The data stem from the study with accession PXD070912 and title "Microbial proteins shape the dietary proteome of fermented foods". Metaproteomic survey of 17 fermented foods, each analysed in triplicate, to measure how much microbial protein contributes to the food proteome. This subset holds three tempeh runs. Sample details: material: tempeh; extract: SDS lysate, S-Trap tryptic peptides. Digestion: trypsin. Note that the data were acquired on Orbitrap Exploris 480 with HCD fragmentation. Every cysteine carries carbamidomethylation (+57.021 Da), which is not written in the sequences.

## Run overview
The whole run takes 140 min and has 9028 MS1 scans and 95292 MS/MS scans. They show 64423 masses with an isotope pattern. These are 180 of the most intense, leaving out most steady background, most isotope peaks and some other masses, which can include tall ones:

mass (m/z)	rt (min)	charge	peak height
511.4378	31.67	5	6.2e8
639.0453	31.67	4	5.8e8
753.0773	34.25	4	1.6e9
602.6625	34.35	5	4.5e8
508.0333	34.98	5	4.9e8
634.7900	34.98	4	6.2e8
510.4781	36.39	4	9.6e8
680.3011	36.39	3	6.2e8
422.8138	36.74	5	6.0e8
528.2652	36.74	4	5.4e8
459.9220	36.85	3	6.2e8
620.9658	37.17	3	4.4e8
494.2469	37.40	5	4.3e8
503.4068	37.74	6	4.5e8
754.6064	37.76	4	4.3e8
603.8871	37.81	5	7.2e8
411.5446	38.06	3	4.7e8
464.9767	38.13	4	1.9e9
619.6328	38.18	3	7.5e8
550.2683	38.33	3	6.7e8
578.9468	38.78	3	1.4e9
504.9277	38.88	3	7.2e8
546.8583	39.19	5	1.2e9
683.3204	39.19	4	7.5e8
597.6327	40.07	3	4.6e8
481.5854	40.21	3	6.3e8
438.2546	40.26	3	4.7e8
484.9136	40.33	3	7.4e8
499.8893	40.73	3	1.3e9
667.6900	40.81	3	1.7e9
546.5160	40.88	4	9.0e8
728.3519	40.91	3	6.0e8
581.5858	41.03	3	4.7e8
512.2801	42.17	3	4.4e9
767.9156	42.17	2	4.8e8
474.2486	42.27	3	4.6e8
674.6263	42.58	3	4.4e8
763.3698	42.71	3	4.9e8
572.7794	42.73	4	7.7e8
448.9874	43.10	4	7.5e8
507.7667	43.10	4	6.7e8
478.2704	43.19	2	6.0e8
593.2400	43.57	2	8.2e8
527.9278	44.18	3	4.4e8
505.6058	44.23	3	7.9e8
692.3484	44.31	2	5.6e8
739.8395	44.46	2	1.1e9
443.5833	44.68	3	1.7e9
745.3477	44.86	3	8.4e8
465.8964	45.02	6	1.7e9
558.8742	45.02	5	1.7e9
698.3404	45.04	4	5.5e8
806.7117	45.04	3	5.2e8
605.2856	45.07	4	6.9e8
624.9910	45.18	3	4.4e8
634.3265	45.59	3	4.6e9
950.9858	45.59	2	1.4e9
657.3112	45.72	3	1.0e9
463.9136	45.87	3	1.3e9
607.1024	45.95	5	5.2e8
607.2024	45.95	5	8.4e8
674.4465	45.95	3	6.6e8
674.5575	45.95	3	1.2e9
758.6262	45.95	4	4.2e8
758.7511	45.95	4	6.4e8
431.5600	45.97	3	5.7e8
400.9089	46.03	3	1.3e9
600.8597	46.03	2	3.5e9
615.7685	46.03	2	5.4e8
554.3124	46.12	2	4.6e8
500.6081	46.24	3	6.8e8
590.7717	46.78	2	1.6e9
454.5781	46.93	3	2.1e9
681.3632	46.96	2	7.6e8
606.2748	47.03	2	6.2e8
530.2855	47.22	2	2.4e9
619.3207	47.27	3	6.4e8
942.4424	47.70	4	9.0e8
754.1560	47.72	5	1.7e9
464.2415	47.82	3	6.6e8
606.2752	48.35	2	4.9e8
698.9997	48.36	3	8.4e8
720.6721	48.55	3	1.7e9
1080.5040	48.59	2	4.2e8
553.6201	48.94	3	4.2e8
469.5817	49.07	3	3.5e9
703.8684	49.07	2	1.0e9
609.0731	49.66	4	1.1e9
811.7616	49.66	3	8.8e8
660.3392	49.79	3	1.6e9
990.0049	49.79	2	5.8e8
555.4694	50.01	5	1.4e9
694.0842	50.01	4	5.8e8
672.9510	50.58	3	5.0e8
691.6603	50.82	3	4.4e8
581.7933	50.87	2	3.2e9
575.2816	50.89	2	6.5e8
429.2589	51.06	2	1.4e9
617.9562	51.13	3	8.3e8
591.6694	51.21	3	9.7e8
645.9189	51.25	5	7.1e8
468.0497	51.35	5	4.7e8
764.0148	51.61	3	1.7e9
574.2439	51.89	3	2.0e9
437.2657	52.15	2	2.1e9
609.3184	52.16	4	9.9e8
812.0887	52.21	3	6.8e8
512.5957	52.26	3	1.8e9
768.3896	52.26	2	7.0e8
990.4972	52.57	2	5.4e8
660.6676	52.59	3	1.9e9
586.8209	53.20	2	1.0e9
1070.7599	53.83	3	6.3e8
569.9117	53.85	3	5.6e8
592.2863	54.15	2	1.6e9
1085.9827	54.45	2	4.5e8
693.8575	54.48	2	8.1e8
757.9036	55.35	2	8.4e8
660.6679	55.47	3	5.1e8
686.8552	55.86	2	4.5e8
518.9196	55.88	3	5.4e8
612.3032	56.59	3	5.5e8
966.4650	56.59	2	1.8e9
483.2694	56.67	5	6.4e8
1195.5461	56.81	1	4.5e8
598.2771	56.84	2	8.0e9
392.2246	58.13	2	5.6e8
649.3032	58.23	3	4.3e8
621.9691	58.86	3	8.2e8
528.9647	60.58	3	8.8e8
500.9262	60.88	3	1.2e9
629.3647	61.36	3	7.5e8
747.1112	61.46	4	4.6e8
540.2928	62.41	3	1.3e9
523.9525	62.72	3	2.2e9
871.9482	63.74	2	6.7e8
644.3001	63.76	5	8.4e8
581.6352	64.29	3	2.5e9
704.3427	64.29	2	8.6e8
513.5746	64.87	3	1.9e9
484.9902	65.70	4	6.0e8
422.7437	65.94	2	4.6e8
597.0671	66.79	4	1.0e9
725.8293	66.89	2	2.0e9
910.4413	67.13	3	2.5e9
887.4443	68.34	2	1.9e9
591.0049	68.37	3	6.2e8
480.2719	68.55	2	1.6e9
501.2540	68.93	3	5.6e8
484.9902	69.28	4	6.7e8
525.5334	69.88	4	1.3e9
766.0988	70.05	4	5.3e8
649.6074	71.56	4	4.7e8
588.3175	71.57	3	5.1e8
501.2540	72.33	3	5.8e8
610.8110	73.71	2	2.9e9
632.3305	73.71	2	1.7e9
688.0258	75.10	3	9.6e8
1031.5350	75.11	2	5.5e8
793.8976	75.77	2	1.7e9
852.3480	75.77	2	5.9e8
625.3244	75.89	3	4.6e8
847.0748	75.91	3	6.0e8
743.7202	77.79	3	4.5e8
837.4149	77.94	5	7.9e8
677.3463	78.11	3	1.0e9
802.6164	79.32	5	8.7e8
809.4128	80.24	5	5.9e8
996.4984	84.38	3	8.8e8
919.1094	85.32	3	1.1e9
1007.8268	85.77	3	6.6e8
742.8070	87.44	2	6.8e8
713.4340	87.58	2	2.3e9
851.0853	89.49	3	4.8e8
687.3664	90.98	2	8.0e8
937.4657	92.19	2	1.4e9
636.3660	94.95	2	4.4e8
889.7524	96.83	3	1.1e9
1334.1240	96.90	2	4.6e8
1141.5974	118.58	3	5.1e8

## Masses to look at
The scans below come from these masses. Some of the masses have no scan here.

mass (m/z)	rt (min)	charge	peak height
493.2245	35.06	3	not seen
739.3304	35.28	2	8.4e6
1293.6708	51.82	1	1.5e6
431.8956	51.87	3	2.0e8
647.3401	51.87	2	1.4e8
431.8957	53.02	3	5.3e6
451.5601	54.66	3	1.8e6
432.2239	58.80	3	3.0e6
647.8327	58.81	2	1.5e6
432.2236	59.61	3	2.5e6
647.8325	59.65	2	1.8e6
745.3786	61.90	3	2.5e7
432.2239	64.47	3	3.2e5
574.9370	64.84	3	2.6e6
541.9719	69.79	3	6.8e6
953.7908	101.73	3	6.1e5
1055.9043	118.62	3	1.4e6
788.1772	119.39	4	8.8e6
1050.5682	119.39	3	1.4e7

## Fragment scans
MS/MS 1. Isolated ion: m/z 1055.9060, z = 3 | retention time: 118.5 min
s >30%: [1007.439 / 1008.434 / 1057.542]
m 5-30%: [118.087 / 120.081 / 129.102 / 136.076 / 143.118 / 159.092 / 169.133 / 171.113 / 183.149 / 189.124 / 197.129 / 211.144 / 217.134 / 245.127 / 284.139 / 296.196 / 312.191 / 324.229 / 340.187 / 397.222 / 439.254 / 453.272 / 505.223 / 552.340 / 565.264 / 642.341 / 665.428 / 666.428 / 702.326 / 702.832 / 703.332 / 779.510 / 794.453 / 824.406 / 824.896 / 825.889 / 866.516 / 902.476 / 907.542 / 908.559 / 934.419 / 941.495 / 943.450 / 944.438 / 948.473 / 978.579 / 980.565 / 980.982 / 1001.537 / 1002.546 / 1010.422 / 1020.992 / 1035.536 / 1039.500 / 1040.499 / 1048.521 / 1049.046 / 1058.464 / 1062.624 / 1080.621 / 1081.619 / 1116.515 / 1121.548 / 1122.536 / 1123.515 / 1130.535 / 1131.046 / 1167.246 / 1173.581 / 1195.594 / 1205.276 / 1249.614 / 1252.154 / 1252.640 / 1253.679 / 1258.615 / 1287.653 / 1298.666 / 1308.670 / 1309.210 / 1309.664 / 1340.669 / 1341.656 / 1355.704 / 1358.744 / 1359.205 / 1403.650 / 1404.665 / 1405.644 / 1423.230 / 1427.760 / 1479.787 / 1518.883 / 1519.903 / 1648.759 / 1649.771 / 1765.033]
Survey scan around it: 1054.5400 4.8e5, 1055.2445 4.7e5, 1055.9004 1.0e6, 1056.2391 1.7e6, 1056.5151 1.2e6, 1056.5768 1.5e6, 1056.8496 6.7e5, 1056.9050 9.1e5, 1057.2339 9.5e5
What each peak is: 120.081 [imm(F)], 159.092 [imm(W)], 183.149 [a2], 211.144 [b2], 312.191 [int PTL], 324.229 [b3], 340.187 [int PIE], 397.222 [int PWL], 439.254 [int PIEV], 453.272 [b4], 552.340 [b5], 565.264 [y5], 665.428 [b6], 702.326 [y12++], 702.832 [y12++ isotope], 703.332 [y12++ 2nd isotope], 824.406 [y14++], 907.542 [b8], 978.579 [b9], 1007.439 [y9], 1035.536 [y18-NH3++], 1121.548 [y20-NH3++], 1298.666 [y23-H2O++], 1403.650 [y12], 1479.787 [b26-NH3++]
First choice: IPIEVLLEATKPTLPFPWLPETDM[+15.9949]KVDG, probability 0.40

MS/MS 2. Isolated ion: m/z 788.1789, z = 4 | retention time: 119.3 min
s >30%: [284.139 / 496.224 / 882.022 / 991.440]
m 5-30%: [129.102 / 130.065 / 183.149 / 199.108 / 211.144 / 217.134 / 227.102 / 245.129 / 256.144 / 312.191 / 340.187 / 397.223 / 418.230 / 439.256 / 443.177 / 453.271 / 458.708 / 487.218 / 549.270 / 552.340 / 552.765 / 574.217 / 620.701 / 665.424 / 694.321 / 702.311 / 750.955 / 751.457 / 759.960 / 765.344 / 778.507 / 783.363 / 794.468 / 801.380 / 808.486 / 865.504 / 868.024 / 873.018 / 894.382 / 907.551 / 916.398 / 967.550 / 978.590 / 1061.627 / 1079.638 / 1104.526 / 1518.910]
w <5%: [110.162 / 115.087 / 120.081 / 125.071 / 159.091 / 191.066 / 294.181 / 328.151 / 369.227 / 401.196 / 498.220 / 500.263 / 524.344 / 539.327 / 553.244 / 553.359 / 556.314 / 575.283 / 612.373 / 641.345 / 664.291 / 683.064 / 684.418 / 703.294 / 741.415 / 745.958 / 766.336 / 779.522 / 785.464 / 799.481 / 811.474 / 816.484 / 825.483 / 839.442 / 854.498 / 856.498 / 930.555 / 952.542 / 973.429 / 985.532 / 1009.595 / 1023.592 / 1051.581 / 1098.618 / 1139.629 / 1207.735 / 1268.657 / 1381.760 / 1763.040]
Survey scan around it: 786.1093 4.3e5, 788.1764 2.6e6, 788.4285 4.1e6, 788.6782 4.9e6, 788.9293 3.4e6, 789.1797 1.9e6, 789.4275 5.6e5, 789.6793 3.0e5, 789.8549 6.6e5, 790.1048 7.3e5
What each peak is: 120.081 [imm(F)], 159.091 [imm(W)], 183.149 [a2], 191.066 [y2], 199.108 [int PT], 211.144 [b2], 217.134 [int PF-CO], 227.102 [int PE], 245.129 [int PF], 256.144 [int PW-CO], 284.139 [int PW], 294.181 [int PTL-H2O], 312.191 [int PTL], 328.151 [int PET], 340.187 [int PIE], 397.223 [int PWL], 418.230 [y4], 439.256 [int PIEV], 443.177 [int PETD], 453.271 [b4], 487.218 [y9-H2O++], 496.224 [y9++], 524.344 [a5], 549.270 [y5], 552.340 [b5], 552.765 [y10++], 556.314 [int PTLPF], 574.217 [int PETDM], 641.345 [int PFPWL], 664.291 [y6], 665.424 [b6], 702.311 [int PETDMK], 750.955 [b14-H2O++], 751.457 [b14-H2O++ isotope], 759.960 [b14++], 765.344 [y7], 778.507 [b7], 799.481 [b15-H2O++], 808.486 [b15++], 873.018 [b16-H2O++], 882.022 [b16++], 894.382 [y8], 907.551 [b8], 930.555 [b17++], 973.429 [y9-H2O], 978.590 [b9], 991.440 [y9], 1023.592 [b18++], 1061.627 [b10-H2O], 1079.638 [b10], 1104.526 [y10], 1207.735 [b11], 1518.910 [b14], 1763.040 [b16]
First choice: IPIEVLLEATKPTLPFPWLPETDMKVDG, probability 0.98

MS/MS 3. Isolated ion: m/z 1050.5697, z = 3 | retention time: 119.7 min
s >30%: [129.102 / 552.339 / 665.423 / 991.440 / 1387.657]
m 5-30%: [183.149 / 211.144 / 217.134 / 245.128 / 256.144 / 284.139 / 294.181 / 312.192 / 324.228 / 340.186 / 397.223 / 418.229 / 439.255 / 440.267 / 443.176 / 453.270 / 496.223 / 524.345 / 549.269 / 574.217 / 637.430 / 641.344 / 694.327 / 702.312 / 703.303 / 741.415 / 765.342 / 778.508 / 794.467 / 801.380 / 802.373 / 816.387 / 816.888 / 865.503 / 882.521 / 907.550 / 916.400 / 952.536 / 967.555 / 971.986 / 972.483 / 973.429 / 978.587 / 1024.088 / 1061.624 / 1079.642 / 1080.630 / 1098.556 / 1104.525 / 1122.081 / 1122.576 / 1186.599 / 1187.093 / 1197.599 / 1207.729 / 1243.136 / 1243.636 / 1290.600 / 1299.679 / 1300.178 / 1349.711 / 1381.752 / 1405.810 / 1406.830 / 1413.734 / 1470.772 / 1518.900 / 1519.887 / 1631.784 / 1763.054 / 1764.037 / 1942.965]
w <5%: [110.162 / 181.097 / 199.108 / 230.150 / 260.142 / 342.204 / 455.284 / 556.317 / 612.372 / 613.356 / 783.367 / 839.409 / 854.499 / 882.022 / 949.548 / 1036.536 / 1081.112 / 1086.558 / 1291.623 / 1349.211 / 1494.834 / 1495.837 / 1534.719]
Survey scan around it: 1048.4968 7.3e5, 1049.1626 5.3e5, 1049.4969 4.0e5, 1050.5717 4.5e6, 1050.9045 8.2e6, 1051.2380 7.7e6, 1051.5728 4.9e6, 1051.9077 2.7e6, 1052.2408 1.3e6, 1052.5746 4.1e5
The same neutral mass as scan 2, in a different charge state and at about the same time. Recurring here: that scan's b14, b16++, y4, y5, y7, y9, y9++ and y10.
What each peak is: 181.097 [int PT-H2O], 183.149 [a2], 199.108 [int PT], 211.144 [b2], 217.134 [int PF-CO], 230.150 [int TK], 245.128 [int PF], 256.144 [int PW-CO], 260.142 [int MK], 284.139 [int PW], 294.181 [int PTL-H2O], 312.192 [int PTL], 324.228 [b3], 340.186 [int PIE], 342.204 [int IEV], 397.223 [int PWL], 418.229 [y4], 439.255 [int PIEV], 443.176 [int PETD], 453.270 [b4], 455.284 [int IEVL], 496.223 [y9++], 524.345 [a5], 549.269 [y5], 552.339 [b5], 556.317 [int PTLPF], 574.217 [int PETDM], 637.430 [a6], 641.344 [int PFPWL], 665.423 [b6], 694.327 [y12++], 702.312 [int PETDMK], 765.342 [y7], 778.508 [b7], 816.387 [y14++], 816.888 [y14++ isotope], 882.022 [b16++], 882.521 [b16++ isotope], 907.550 [b8], 971.986 [y17++], 972.483 [y17++ isotope], 973.429 [y9-H2O], 978.587 [b9], 991.440 [y9], 1061.624 [b10-H2O], 1079.642 [b10], 1086.558 [y19++], 1104.525 [y10], 1122.081 [y20++], 1122.576 [y20++ isotope], 1186.599 [y21++], 1187.093 [y21++ isotope], 1207.729 [b11], 1243.136 [y22++], 1243.636 [y22++ isotope], 1290.600 [y11], 1299.679 [y23++], 1300.178 [y23++ isotope], 1349.211 [y24++], 1349.711 [y24++ isotope], 1387.657 [y12], 1413.734 [y25++], 1518.900 [b14], 1534.719 [y13], 1631.784 [y14], 1942.965 [y17]
First choice: IPIEVLLEATKPTLPFPWLPETDMKVDG, probability 0.98

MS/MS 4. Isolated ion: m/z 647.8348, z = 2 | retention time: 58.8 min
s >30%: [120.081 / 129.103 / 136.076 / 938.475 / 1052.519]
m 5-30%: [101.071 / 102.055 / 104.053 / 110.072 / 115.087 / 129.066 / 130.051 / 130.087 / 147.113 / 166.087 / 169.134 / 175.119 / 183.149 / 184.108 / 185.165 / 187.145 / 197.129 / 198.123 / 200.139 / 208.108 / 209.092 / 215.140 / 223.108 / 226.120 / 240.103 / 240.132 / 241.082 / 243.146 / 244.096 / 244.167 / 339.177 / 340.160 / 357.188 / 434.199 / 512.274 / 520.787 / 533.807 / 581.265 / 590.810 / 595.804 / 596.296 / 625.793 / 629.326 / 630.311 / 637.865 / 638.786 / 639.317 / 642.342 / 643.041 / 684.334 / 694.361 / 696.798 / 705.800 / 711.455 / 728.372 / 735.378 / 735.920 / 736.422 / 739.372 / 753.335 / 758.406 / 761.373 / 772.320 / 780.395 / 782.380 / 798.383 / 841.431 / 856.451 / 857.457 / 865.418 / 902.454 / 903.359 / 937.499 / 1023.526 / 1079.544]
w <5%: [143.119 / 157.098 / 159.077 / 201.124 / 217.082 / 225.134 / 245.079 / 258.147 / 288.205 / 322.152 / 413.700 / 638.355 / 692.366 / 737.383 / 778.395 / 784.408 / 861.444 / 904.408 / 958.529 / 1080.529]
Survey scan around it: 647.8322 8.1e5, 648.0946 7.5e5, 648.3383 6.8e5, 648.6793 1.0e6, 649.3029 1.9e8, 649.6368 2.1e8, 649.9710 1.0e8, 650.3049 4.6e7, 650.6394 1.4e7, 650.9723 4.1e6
What each peak is: 120.081 [imm(F)], 175.119 [y1], 225.134 [b2-H2O], 226.120 [b2-NH3], 243.146 [b2], 339.177 [b3-H2O], 340.160 [b3-NH3], 357.188 [b3], 434.199 [y4], 581.265 [y5], 590.810 [y10++], 639.317 [p-NH3++], 938.475 [y8], 1052.519 [y9]
First choice: NKNPFLFGSN[+0.9840]R, probability 0.95

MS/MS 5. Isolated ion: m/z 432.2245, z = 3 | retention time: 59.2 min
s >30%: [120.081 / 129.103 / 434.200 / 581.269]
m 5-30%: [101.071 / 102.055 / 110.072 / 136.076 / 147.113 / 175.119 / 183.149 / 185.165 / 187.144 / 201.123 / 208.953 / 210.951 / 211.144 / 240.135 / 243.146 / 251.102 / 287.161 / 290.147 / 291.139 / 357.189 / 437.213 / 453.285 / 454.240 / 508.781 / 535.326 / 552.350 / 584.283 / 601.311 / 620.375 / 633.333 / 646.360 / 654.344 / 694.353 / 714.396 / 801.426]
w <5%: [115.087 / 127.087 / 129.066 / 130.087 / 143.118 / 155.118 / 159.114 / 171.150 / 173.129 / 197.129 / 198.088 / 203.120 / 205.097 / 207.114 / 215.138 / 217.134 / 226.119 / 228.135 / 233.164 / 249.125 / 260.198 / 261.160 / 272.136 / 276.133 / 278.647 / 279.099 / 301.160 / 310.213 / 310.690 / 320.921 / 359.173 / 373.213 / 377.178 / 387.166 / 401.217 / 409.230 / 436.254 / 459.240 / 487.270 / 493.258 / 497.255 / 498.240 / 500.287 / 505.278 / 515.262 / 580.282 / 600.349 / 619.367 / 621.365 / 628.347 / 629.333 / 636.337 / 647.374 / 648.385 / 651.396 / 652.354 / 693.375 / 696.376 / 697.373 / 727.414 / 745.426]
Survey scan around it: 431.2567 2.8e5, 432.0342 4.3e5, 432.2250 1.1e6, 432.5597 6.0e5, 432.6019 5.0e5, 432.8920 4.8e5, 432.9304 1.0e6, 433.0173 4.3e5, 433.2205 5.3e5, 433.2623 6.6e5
The same neutral mass as scan 4, in a different charge state and at about the same time. The peaks in common include scan 4's b2, b3, y1, y4 and y5.
What each peak is: 120.081 [imm(F)], 175.119 [y1], 205.097 [int FG], 226.119 [b2-NH3], 233.164 [int FL-CO], 243.146 [b2], 261.160 [int FL], 272.136 [y2-H2O], 290.147 [y2], 291.139 [y5++], 301.160 [b5++], 357.189 [b3], 359.173 [int NPF], 377.178 [y3], 434.200 [y4], 437.213 [b4-NH3], 454.240 [b4], 487.270 [int KNPF], 581.269 [y5], 584.283 [b5-NH3], 601.311 [b5], 694.353 [y6], 697.373 [b6-NH3], 714.396 [b6]
First choice: NKNPFLFGSN[+0.9840]R, probability 0.98

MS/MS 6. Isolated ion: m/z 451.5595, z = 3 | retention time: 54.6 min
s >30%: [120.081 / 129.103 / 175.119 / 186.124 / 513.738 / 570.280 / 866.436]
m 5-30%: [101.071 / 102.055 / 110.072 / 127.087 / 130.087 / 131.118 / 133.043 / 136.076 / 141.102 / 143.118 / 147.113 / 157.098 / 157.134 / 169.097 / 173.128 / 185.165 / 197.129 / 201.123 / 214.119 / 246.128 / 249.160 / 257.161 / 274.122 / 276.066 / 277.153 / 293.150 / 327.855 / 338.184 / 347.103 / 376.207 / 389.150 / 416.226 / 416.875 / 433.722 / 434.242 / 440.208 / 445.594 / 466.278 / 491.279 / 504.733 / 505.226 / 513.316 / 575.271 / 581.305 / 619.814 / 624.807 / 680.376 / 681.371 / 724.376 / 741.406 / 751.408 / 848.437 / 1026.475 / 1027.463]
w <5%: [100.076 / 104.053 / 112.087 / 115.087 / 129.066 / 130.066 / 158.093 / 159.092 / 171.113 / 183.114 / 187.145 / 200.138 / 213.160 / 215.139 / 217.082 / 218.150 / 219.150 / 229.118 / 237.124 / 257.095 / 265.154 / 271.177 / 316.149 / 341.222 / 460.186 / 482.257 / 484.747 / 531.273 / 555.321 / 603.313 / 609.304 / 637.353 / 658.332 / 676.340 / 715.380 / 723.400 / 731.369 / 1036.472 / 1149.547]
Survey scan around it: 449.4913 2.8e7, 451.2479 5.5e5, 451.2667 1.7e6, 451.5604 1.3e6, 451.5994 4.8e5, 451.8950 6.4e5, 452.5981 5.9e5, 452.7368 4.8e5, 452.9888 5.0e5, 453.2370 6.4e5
What each peak is: 112.087 [imm(R-NH3)], 133.043 [imm(C(cam))], 136.076 [imm(Y)], 143.118 [int AV-CO], 158.093 [y1-NH3], 171.113 [int AV], 175.119 [y1], 185.165 [int VL-CO], 186.124 [a2], 213.160 [int VL], 214.119 [b2], 246.128 [int LC-CO], 274.122 [int LC], 276.066 [int CD], 338.184 [y2], 347.103 [int CDA], 376.207 [y6++], 389.150 [int LCD], 433.722 [y7++], 460.186 [int LCDA], 466.278 [y3], 504.733 [y8-H2O++], 505.226 [y8-NH3++], 513.738 [y8++], 570.280 [y9++], 581.305 [y4], 619.814 [y10++], 680.376 [y5], 751.408 [y6], 866.436 [y7], 1026.475 [y8]
First choice: NVLCDAVDKYR, probability 0.99

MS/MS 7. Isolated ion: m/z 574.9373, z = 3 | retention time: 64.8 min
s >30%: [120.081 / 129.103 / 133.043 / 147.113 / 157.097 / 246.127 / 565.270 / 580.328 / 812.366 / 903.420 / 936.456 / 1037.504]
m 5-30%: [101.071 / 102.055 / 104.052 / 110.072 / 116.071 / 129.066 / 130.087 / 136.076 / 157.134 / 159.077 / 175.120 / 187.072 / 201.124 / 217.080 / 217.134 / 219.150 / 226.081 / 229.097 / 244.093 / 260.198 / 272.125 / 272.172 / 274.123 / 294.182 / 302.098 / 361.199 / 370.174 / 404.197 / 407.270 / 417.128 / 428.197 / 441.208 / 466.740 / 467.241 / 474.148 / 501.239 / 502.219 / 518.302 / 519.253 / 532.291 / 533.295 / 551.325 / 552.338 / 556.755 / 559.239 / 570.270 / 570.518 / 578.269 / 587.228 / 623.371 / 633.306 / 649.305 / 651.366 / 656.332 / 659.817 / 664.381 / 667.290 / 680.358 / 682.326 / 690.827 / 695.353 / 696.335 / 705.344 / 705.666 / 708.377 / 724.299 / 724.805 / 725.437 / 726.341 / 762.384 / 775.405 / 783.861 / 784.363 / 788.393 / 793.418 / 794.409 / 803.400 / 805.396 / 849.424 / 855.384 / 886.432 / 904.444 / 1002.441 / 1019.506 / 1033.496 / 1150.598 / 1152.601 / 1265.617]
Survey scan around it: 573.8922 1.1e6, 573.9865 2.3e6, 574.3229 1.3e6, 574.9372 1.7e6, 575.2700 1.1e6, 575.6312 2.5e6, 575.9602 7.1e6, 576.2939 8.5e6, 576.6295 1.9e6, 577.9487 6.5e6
What each peak is: 110.072 [imm(H)], 129.103 [a2], 157.097 [b2], 244.093 [int GDA], 272.125 [b3], 302.098 [int DAD], 370.174 [y3], 417.128 [int DADD], 441.208 [y4], 519.253 [y10++], 578.269 [y5], 633.306 [y12++], 649.305 [y6], 690.827 [y13++], 726.341 [y14++], 762.384 [y7], 783.861 [y15++], 784.363 [y15++ isotope], 812.366 [y16++], 849.424 [y8], 936.456 [y9], 1019.506 [y10-H2O], 1037.504 [y10], 1150.598 [y11], 1265.617 [y12]
First choice: VGDADDITSSLAHAHVD, probability 0.99

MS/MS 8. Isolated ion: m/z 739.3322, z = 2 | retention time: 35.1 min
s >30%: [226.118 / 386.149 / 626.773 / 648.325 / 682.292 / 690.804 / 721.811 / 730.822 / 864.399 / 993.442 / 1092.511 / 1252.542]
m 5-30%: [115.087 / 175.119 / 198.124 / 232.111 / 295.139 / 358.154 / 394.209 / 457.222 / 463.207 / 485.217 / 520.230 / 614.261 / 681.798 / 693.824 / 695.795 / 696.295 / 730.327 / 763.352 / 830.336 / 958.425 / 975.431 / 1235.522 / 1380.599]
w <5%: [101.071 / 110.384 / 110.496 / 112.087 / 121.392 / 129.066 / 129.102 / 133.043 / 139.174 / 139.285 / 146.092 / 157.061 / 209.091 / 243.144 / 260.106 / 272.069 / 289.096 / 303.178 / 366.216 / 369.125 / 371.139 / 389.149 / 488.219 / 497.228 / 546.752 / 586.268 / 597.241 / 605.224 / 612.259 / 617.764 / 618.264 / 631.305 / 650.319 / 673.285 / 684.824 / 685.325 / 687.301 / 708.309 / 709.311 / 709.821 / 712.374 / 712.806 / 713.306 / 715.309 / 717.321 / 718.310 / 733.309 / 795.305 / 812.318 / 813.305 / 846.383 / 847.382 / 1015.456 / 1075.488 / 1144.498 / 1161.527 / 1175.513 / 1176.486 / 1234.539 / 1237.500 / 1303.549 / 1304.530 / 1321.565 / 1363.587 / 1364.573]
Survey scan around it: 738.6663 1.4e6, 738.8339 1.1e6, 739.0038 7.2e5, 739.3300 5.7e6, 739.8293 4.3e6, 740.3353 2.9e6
What each peak is: 101.071 [imm(Q)], 112.087 [imm(R-NH3)], 133.043 [imm(C(cam))], 175.119 [y1], 198.124 [a2], 209.091 [b2-NH3], 226.118 [b2], 232.111 [int CV-CO], 260.106 [int CV], 289.096 [int QC], 303.178 [y2], 358.154 [a3], 369.125 [b3-NH3], 371.139 [int CVE-H2O], 386.149 [b3], 389.149 [int CVE], 457.222 [a4], 463.207 [y3], 485.217 [b4], 488.219 [y8-H2O++], 497.228 [y8++], 520.230 [y4], 586.268 [a5], 614.261 [b5], 617.764 [y10-H2O++], 618.264 [y10-NH3++], 626.773 [y10++], 631.305 [y5-NH3], 648.325 [y5], 681.798 [y11-H2O++], 682.292 [y11-NH3++], 690.804 [y11++], 715.309 [b6], 730.327 [p-H2O++], 730.822 [p-NH3++], 763.352 [y6], 812.318 [b7-H2O], 813.305 [b7-NH3], 830.336 [b7], 846.383 [y7-H2O], 864.399 [y7], 958.425 [b8], 975.431 [y8-H2O], 993.442 [y8], 1015.456 [b9], 1075.488 [y9-NH3], 1092.511 [y9], 1234.539 [y10-H2O], 1235.522 [y10-NH3], 1252.542 [y10], 1303.549 [b11], 1380.599 [y11]
First choice: PQCVETDKGCQR, probability 0.99

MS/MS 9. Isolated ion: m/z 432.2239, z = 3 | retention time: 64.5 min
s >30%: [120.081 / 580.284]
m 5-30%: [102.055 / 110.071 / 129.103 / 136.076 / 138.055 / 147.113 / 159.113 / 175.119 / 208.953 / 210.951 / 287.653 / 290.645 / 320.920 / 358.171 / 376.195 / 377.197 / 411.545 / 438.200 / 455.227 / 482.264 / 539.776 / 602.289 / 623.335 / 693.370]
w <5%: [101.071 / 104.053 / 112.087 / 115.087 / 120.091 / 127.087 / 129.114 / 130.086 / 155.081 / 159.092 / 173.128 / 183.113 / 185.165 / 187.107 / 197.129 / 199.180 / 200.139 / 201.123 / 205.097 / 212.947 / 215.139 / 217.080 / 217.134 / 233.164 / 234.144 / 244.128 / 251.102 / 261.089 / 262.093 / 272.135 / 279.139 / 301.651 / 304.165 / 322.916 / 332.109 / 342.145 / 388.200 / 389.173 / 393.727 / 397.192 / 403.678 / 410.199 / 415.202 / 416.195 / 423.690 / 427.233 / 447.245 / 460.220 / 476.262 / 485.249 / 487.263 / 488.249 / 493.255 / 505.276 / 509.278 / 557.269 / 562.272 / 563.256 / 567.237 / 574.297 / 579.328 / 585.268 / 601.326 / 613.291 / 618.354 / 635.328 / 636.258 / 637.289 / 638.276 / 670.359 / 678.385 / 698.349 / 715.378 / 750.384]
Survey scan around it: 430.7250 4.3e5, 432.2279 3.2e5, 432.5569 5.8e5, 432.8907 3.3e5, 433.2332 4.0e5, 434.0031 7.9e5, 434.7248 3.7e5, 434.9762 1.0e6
What each peak is: 112.087 [imm(R-NH3)], 120.081 [imm(F)], 129.114 [imm(R)], 175.119 [y1], 205.097 [int FG], 244.128 [b2], 272.135 [y2-NH3], 290.645 [y5++], 301.651 [b5++], 358.171 [b3], 376.195 [y3], 415.202 [y4-H2O], 416.195 [y4-NH3], 427.233 [a4], 438.200 [b4-NH3], 455.227 [b4], 487.263 [int KNPF], 562.272 [y5-H2O], 563.256 [y5-NH3], 574.297 [a5], 580.284 [y5], 585.268 [b5-NH3], 602.289 [b5], 693.370 [y6], 698.349 [b6-NH3], 715.378 [b6]
First choice: N[+0.9840]KNPFLFGSNR, probability 0.80; alternatively NKN[+0.9840]PFLFGSNR, probability 0.20

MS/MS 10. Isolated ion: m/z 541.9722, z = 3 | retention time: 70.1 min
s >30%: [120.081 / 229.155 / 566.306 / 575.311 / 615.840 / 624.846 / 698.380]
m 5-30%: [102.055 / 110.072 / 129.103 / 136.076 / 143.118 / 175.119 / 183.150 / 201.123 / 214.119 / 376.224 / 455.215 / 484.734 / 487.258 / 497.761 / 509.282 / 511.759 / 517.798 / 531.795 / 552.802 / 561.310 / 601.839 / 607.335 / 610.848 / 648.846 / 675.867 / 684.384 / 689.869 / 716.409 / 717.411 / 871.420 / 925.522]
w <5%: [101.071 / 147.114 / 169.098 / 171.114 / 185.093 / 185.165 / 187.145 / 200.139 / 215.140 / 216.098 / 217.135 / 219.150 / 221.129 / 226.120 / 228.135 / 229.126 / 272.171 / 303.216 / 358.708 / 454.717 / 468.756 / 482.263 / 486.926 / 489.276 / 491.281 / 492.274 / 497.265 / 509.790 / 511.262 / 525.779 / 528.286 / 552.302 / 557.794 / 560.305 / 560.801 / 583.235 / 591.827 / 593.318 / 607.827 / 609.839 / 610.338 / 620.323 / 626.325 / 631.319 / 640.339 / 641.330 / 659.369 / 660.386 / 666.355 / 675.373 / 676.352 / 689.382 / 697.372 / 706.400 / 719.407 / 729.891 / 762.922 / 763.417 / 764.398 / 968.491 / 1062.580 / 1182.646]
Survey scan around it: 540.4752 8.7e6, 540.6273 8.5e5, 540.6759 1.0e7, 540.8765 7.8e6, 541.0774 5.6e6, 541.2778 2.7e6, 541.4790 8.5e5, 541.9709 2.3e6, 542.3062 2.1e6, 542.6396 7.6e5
What each peak is: 101.071 [imm(Q)], 110.072 [imm(H)], 120.081 [imm(F)], 200.139 [int IN-CO], 201.123 [int SI], 214.119 [b2], 228.135 [int IN], 229.155 [y2], 376.224 [y3], 531.795 [b9++], 566.306 [b10-H2O++], 575.311 [b10++], 615.840 [b11-H2O++], 624.846 [b11++], 689.869 [b12-NH3++], 698.380 [b12++], 762.922 [y13++], 763.417 [y13++ isotope], 925.522 [b8], 1062.580 [b9]
First choice: VNSIRINQHSVFPL, probability 0.99

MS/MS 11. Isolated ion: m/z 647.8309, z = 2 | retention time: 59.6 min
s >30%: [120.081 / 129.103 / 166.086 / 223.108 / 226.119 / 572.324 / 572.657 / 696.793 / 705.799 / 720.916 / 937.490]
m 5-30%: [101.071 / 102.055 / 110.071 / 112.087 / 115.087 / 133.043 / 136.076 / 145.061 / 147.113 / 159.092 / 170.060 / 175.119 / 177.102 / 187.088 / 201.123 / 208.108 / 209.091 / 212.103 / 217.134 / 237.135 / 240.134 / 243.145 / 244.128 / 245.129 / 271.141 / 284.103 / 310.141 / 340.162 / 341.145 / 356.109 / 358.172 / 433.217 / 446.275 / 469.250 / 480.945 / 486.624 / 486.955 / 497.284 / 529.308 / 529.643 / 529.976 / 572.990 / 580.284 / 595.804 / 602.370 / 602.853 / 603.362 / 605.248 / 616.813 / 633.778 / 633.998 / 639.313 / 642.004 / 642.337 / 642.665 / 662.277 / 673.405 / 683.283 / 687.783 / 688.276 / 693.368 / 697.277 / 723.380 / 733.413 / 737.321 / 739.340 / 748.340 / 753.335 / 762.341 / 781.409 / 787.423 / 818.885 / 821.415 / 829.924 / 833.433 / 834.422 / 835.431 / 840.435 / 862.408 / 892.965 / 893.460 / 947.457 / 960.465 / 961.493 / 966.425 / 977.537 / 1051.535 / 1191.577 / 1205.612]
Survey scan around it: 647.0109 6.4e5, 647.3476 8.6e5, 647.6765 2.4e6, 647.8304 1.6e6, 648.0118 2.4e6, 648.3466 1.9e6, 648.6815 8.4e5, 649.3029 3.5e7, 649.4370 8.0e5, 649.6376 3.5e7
What each peak is: 112.087 [imm(R-NH3)], 120.081 [imm(F)], 175.119 [y1], 226.119 [b2-H2O], 244.128 [b2], 340.162 [b3-H2O], 341.145 [b3-NH3], 358.172 [b3], 433.217 [y4], 469.250 [y8++], 580.284 [y5], 639.313 [p-NH3++], 693.368 [y6], 840.435 [y7], 937.490 [y8], 1051.535 [y9]
First choice: N[+0.9840]KNPFLFGSNR, probability 0.95

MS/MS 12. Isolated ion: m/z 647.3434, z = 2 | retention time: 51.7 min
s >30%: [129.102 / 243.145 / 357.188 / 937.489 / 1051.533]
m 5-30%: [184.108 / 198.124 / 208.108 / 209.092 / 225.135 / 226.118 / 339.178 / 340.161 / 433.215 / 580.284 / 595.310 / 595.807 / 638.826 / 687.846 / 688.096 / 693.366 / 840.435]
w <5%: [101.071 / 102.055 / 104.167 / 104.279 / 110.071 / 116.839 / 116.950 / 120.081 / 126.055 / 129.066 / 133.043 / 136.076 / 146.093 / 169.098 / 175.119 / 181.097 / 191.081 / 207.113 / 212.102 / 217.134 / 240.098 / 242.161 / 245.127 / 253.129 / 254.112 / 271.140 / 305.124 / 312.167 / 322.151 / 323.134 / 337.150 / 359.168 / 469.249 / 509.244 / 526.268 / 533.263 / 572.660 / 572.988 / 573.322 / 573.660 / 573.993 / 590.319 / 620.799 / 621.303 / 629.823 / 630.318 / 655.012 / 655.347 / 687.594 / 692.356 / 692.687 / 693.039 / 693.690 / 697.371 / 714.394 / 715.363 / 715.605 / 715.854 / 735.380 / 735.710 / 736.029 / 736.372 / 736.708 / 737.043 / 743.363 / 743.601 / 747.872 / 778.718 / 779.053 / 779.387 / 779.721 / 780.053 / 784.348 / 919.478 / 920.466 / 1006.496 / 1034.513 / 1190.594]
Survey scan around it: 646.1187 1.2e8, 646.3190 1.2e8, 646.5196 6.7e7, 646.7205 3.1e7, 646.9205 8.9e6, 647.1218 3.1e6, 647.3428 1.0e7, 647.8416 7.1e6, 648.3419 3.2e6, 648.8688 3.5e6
Against scan 11, the neutral mass is about 0.98 Da lighter. The peaks in common include that scan's y1, y4, y5, y6, y7, y8, y8++ and y9. Moved by the same mass: that scan's b3 to 357.188.
What each peak is: 120.081 [imm(F)], 175.119 [y1], 184.108 [int NP-CO], 212.102 [int NP], 217.134 [int PF-CO], 225.135 [b2-H2O], 226.118 [b2-NH3], 243.145 [b2], 245.127 [int PF], 339.178 [b3-H2O], 340.161 [b3-NH3], 357.188 [b3], 359.168 [y3-NH3], 433.215 [y4], 469.249 [y8++], 526.268 [y9++], 580.284 [y5], 590.319 [y10++], 638.826 [p-NH3++], 693.366 [y6], 697.371 [b6-NH3], 714.394 [b6], 840.435 [y7], 919.478 [y8-H2O], 920.466 [y8-NH3], 937.489 [y8], 1034.513 [y9-NH3], 1051.533 [y9]
First choice: NKNPFLFGSNR, probability 0.99

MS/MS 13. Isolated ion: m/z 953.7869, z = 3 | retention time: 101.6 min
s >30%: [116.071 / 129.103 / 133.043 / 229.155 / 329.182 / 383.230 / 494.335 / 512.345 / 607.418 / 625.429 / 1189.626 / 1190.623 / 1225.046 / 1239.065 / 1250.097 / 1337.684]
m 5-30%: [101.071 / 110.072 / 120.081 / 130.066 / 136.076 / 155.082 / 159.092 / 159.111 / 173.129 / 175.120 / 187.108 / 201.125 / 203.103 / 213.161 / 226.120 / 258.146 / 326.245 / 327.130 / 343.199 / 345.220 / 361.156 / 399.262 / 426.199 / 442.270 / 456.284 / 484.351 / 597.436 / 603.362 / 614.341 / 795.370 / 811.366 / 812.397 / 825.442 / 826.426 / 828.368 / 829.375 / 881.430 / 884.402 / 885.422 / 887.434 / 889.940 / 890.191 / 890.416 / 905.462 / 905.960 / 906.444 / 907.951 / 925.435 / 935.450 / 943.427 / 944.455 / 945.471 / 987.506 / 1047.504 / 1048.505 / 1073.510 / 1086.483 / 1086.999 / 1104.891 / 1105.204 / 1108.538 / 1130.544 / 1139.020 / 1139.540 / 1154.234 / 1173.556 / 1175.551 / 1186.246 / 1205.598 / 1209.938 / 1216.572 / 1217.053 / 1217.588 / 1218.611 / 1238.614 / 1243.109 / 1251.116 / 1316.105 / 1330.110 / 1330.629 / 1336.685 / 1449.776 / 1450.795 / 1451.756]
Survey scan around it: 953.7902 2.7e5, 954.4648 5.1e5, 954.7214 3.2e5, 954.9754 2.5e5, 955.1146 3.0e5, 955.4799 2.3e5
What each peak is: 101.071 [imm(Q)], 120.081 [imm(F)], 133.043 [imm(C(cam))], 159.092 [imm(W)], 173.129 [a2], 201.125 [b2], 229.155 [y2], 361.156 [b3], 383.230 [y4], 925.435 [b8-H2O], 943.427 [b8], 1086.483 [b17++], 1108.538 [y18++], 1239.065 [b20++], 1250.097 [y21++], 1316.105 [b22++], 1330.110 [y22++]
First choice: SLCPGEWIDRWNEQREN[+0.9840]GTFPGPL, probability 0.55; alternatively SLCPGEWIDRWN[+0.9840]EQRENGTFPGPL, probability 0.15

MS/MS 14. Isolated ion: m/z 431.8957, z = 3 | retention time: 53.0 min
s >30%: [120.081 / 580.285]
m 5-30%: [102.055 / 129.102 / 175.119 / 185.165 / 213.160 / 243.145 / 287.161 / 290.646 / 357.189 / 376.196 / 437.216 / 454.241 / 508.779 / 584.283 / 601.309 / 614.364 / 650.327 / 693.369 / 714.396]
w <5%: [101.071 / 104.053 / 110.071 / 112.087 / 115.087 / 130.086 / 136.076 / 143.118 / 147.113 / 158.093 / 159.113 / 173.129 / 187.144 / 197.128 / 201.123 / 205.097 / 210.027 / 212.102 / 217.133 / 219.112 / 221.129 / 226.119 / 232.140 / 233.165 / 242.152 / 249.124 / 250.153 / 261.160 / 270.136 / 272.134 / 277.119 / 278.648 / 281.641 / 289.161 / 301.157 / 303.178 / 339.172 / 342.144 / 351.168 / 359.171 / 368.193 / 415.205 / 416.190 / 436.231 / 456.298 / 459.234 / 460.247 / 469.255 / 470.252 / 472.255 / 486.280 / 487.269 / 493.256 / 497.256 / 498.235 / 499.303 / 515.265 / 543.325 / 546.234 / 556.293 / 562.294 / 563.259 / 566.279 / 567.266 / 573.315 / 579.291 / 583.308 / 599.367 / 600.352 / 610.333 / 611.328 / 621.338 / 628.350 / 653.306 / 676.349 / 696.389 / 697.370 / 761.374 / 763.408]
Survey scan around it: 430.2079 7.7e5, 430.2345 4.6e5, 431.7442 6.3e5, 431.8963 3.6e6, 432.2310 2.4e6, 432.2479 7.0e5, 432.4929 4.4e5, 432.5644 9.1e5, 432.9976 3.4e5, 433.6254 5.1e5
The same neutral mass as scan 12, in a different charge state. Recurring here: that scan's b2, b3, b6, y1, y5 and y6.
What each peak is: 112.087 [imm(R-NH3)], 120.081 [imm(F)], 158.093 [y1-NH3], 175.119 [y1], 205.097 [int FG], 212.102 [int NP], 219.112 [b4-NH3++], 226.119 [b2-NH3], 233.165 [int FL-CO], 243.145 [b2], 261.160 [int FL], 272.134 [y2-NH3], 281.641 [y5-H2O++], 289.161 [y2], 290.646 [y5++], 301.157 [b5++], 357.189 [b3], 359.171 [y3-NH3], 376.196 [y3], 415.205 [y4-H2O], 416.190 [y4-NH3], 436.231 [b4-H2O], 437.216 [b4-NH3], 454.241 [b4], 460.247 [y8-H2O++], 472.255 [int NPFL], 487.269 [int KNPF], 563.259 [y5-NH3], 573.315 [a5], 580.285 [y5], 584.283 [b5-NH3], 601.309 [b5], 693.369 [y6], 696.389 [b6-H2O], 697.370 [b6-NH3], 714.396 [b6]
First choice: NKNPFLFGSNR, probability 0.99

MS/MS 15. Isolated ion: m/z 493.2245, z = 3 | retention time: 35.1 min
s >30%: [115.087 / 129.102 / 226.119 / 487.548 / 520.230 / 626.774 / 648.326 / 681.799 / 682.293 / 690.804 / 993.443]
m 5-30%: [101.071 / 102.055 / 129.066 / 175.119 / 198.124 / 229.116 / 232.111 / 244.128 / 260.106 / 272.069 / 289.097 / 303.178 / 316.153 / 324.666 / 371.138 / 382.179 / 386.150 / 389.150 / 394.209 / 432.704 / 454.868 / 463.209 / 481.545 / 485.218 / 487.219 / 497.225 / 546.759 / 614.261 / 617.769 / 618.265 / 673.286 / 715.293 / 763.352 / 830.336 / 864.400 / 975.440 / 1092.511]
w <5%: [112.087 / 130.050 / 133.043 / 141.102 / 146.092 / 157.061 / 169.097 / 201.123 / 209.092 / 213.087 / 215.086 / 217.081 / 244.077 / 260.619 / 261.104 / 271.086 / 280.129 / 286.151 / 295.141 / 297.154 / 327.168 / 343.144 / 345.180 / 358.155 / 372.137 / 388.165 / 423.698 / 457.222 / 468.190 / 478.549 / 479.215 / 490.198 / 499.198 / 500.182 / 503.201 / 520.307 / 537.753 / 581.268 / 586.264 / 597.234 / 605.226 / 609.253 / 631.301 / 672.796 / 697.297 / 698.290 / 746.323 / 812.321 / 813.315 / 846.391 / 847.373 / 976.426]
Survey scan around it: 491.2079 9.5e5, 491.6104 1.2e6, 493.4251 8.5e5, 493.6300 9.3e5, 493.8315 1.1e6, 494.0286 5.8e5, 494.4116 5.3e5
The same neutral mass as scan 8, at another charge and at about the same time. The peaks in common include scan 8's y5, y6, y7, y8, y8++, y9, y10++ and y11++.
What each peak is: 101.071 [imm(Q)], 102.055 [imm(E)], 112.087 [imm(R-NH3)], 133.043 [imm(C(cam))], 175.119 [y1], 198.124 [a2], 209.092 [b2-NH3], 217.081 [int TD], 226.119 [b2], 232.111 [int CV-CO], 244.128 [int DK], 260.106 [int CV], 260.619 [y4++], 261.104 [int QC-CO], 286.151 [y2-NH3], 289.097 [int QC], 303.178 [y2], 316.153 [y5-NH3++], 324.666 [y5++], 358.155 [a3], 371.138 [int CVE-H2O], 382.179 [y6++], 386.150 [b3], 388.165 [int QCV], 389.150 [int CVE], 423.698 [y7-H2O++], 432.704 [y7++], 457.222 [a4], 463.209 [y3], 468.190 [b4-NH3], 485.218 [b4], 487.219 [p-H2O+++], 487.548 [p-NH3+++], 490.198 [int CVET], 497.225 [y8++], 503.201 [y4-NH3], 520.230 [y4], 537.753 [y9-H2O++], 546.759 [y9++], 586.264 [a5], 597.234 [b5-NH3], 614.261 [b5], 617.769 [y10-H2O++], 618.265 [y10-NH3++], 626.774 [y10++], 631.301 [y5-NH3], 648.326 [y5], 681.799 [y11-H2O++], 682.293 [y11-NH3++], 690.804 [y11++], 697.297 [b6-H2O], 746.323 [y6-NH3], 763.352 [y6], 812.321 [b7-H2O], 813.315 [b7-NH3], 830.336 [b7], 846.391 [y7-H2O], 847.373 [y7-NH3], 864.400 [y7], 975.440 [y8-H2O], 993.443 [y8], 1092.511 [y9]
First choice: PQCVETDKGCQR, probability 0.99

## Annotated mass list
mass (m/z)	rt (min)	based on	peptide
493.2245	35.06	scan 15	PQCVETDKGCQR
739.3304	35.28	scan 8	PQCVETDKGCQR
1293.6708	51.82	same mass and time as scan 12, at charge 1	NKNPFLFGSNR
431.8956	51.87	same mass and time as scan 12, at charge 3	NKNPFLFGSNR
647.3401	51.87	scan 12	NKNPFLFGSNR
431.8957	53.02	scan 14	NKNPFLFGSNR
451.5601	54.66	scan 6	NVLCDAVDKYR
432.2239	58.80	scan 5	NKNPFLFGSN[+0.9840]R
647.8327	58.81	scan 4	NKNPFLFGSN[+0.9840]R
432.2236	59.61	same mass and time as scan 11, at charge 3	N[+0.9840]KNPFLFGSNR
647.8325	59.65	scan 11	N[+0.9840]KNPFLFGSNR
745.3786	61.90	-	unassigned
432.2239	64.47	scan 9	N[+0.9840]KNPFLFGSNR (site uncertain)
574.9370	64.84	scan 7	VGDADDITSSLAHAHVD
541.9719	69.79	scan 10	VNSIRINQHSVFPL
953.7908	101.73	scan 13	SLCPGEWIDRWNEQREN[+0.9840]GTFPGPL (uncertain)
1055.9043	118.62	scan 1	IPIEVLLEATKPTLPFPWLPETDM[+15.9949]KVDG (only a guess)
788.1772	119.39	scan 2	IPIEVLLEATKPTLPFPWLPETDMKVDG
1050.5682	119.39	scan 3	IPIEVLLEATKPTLPFPWLPETDMKVDG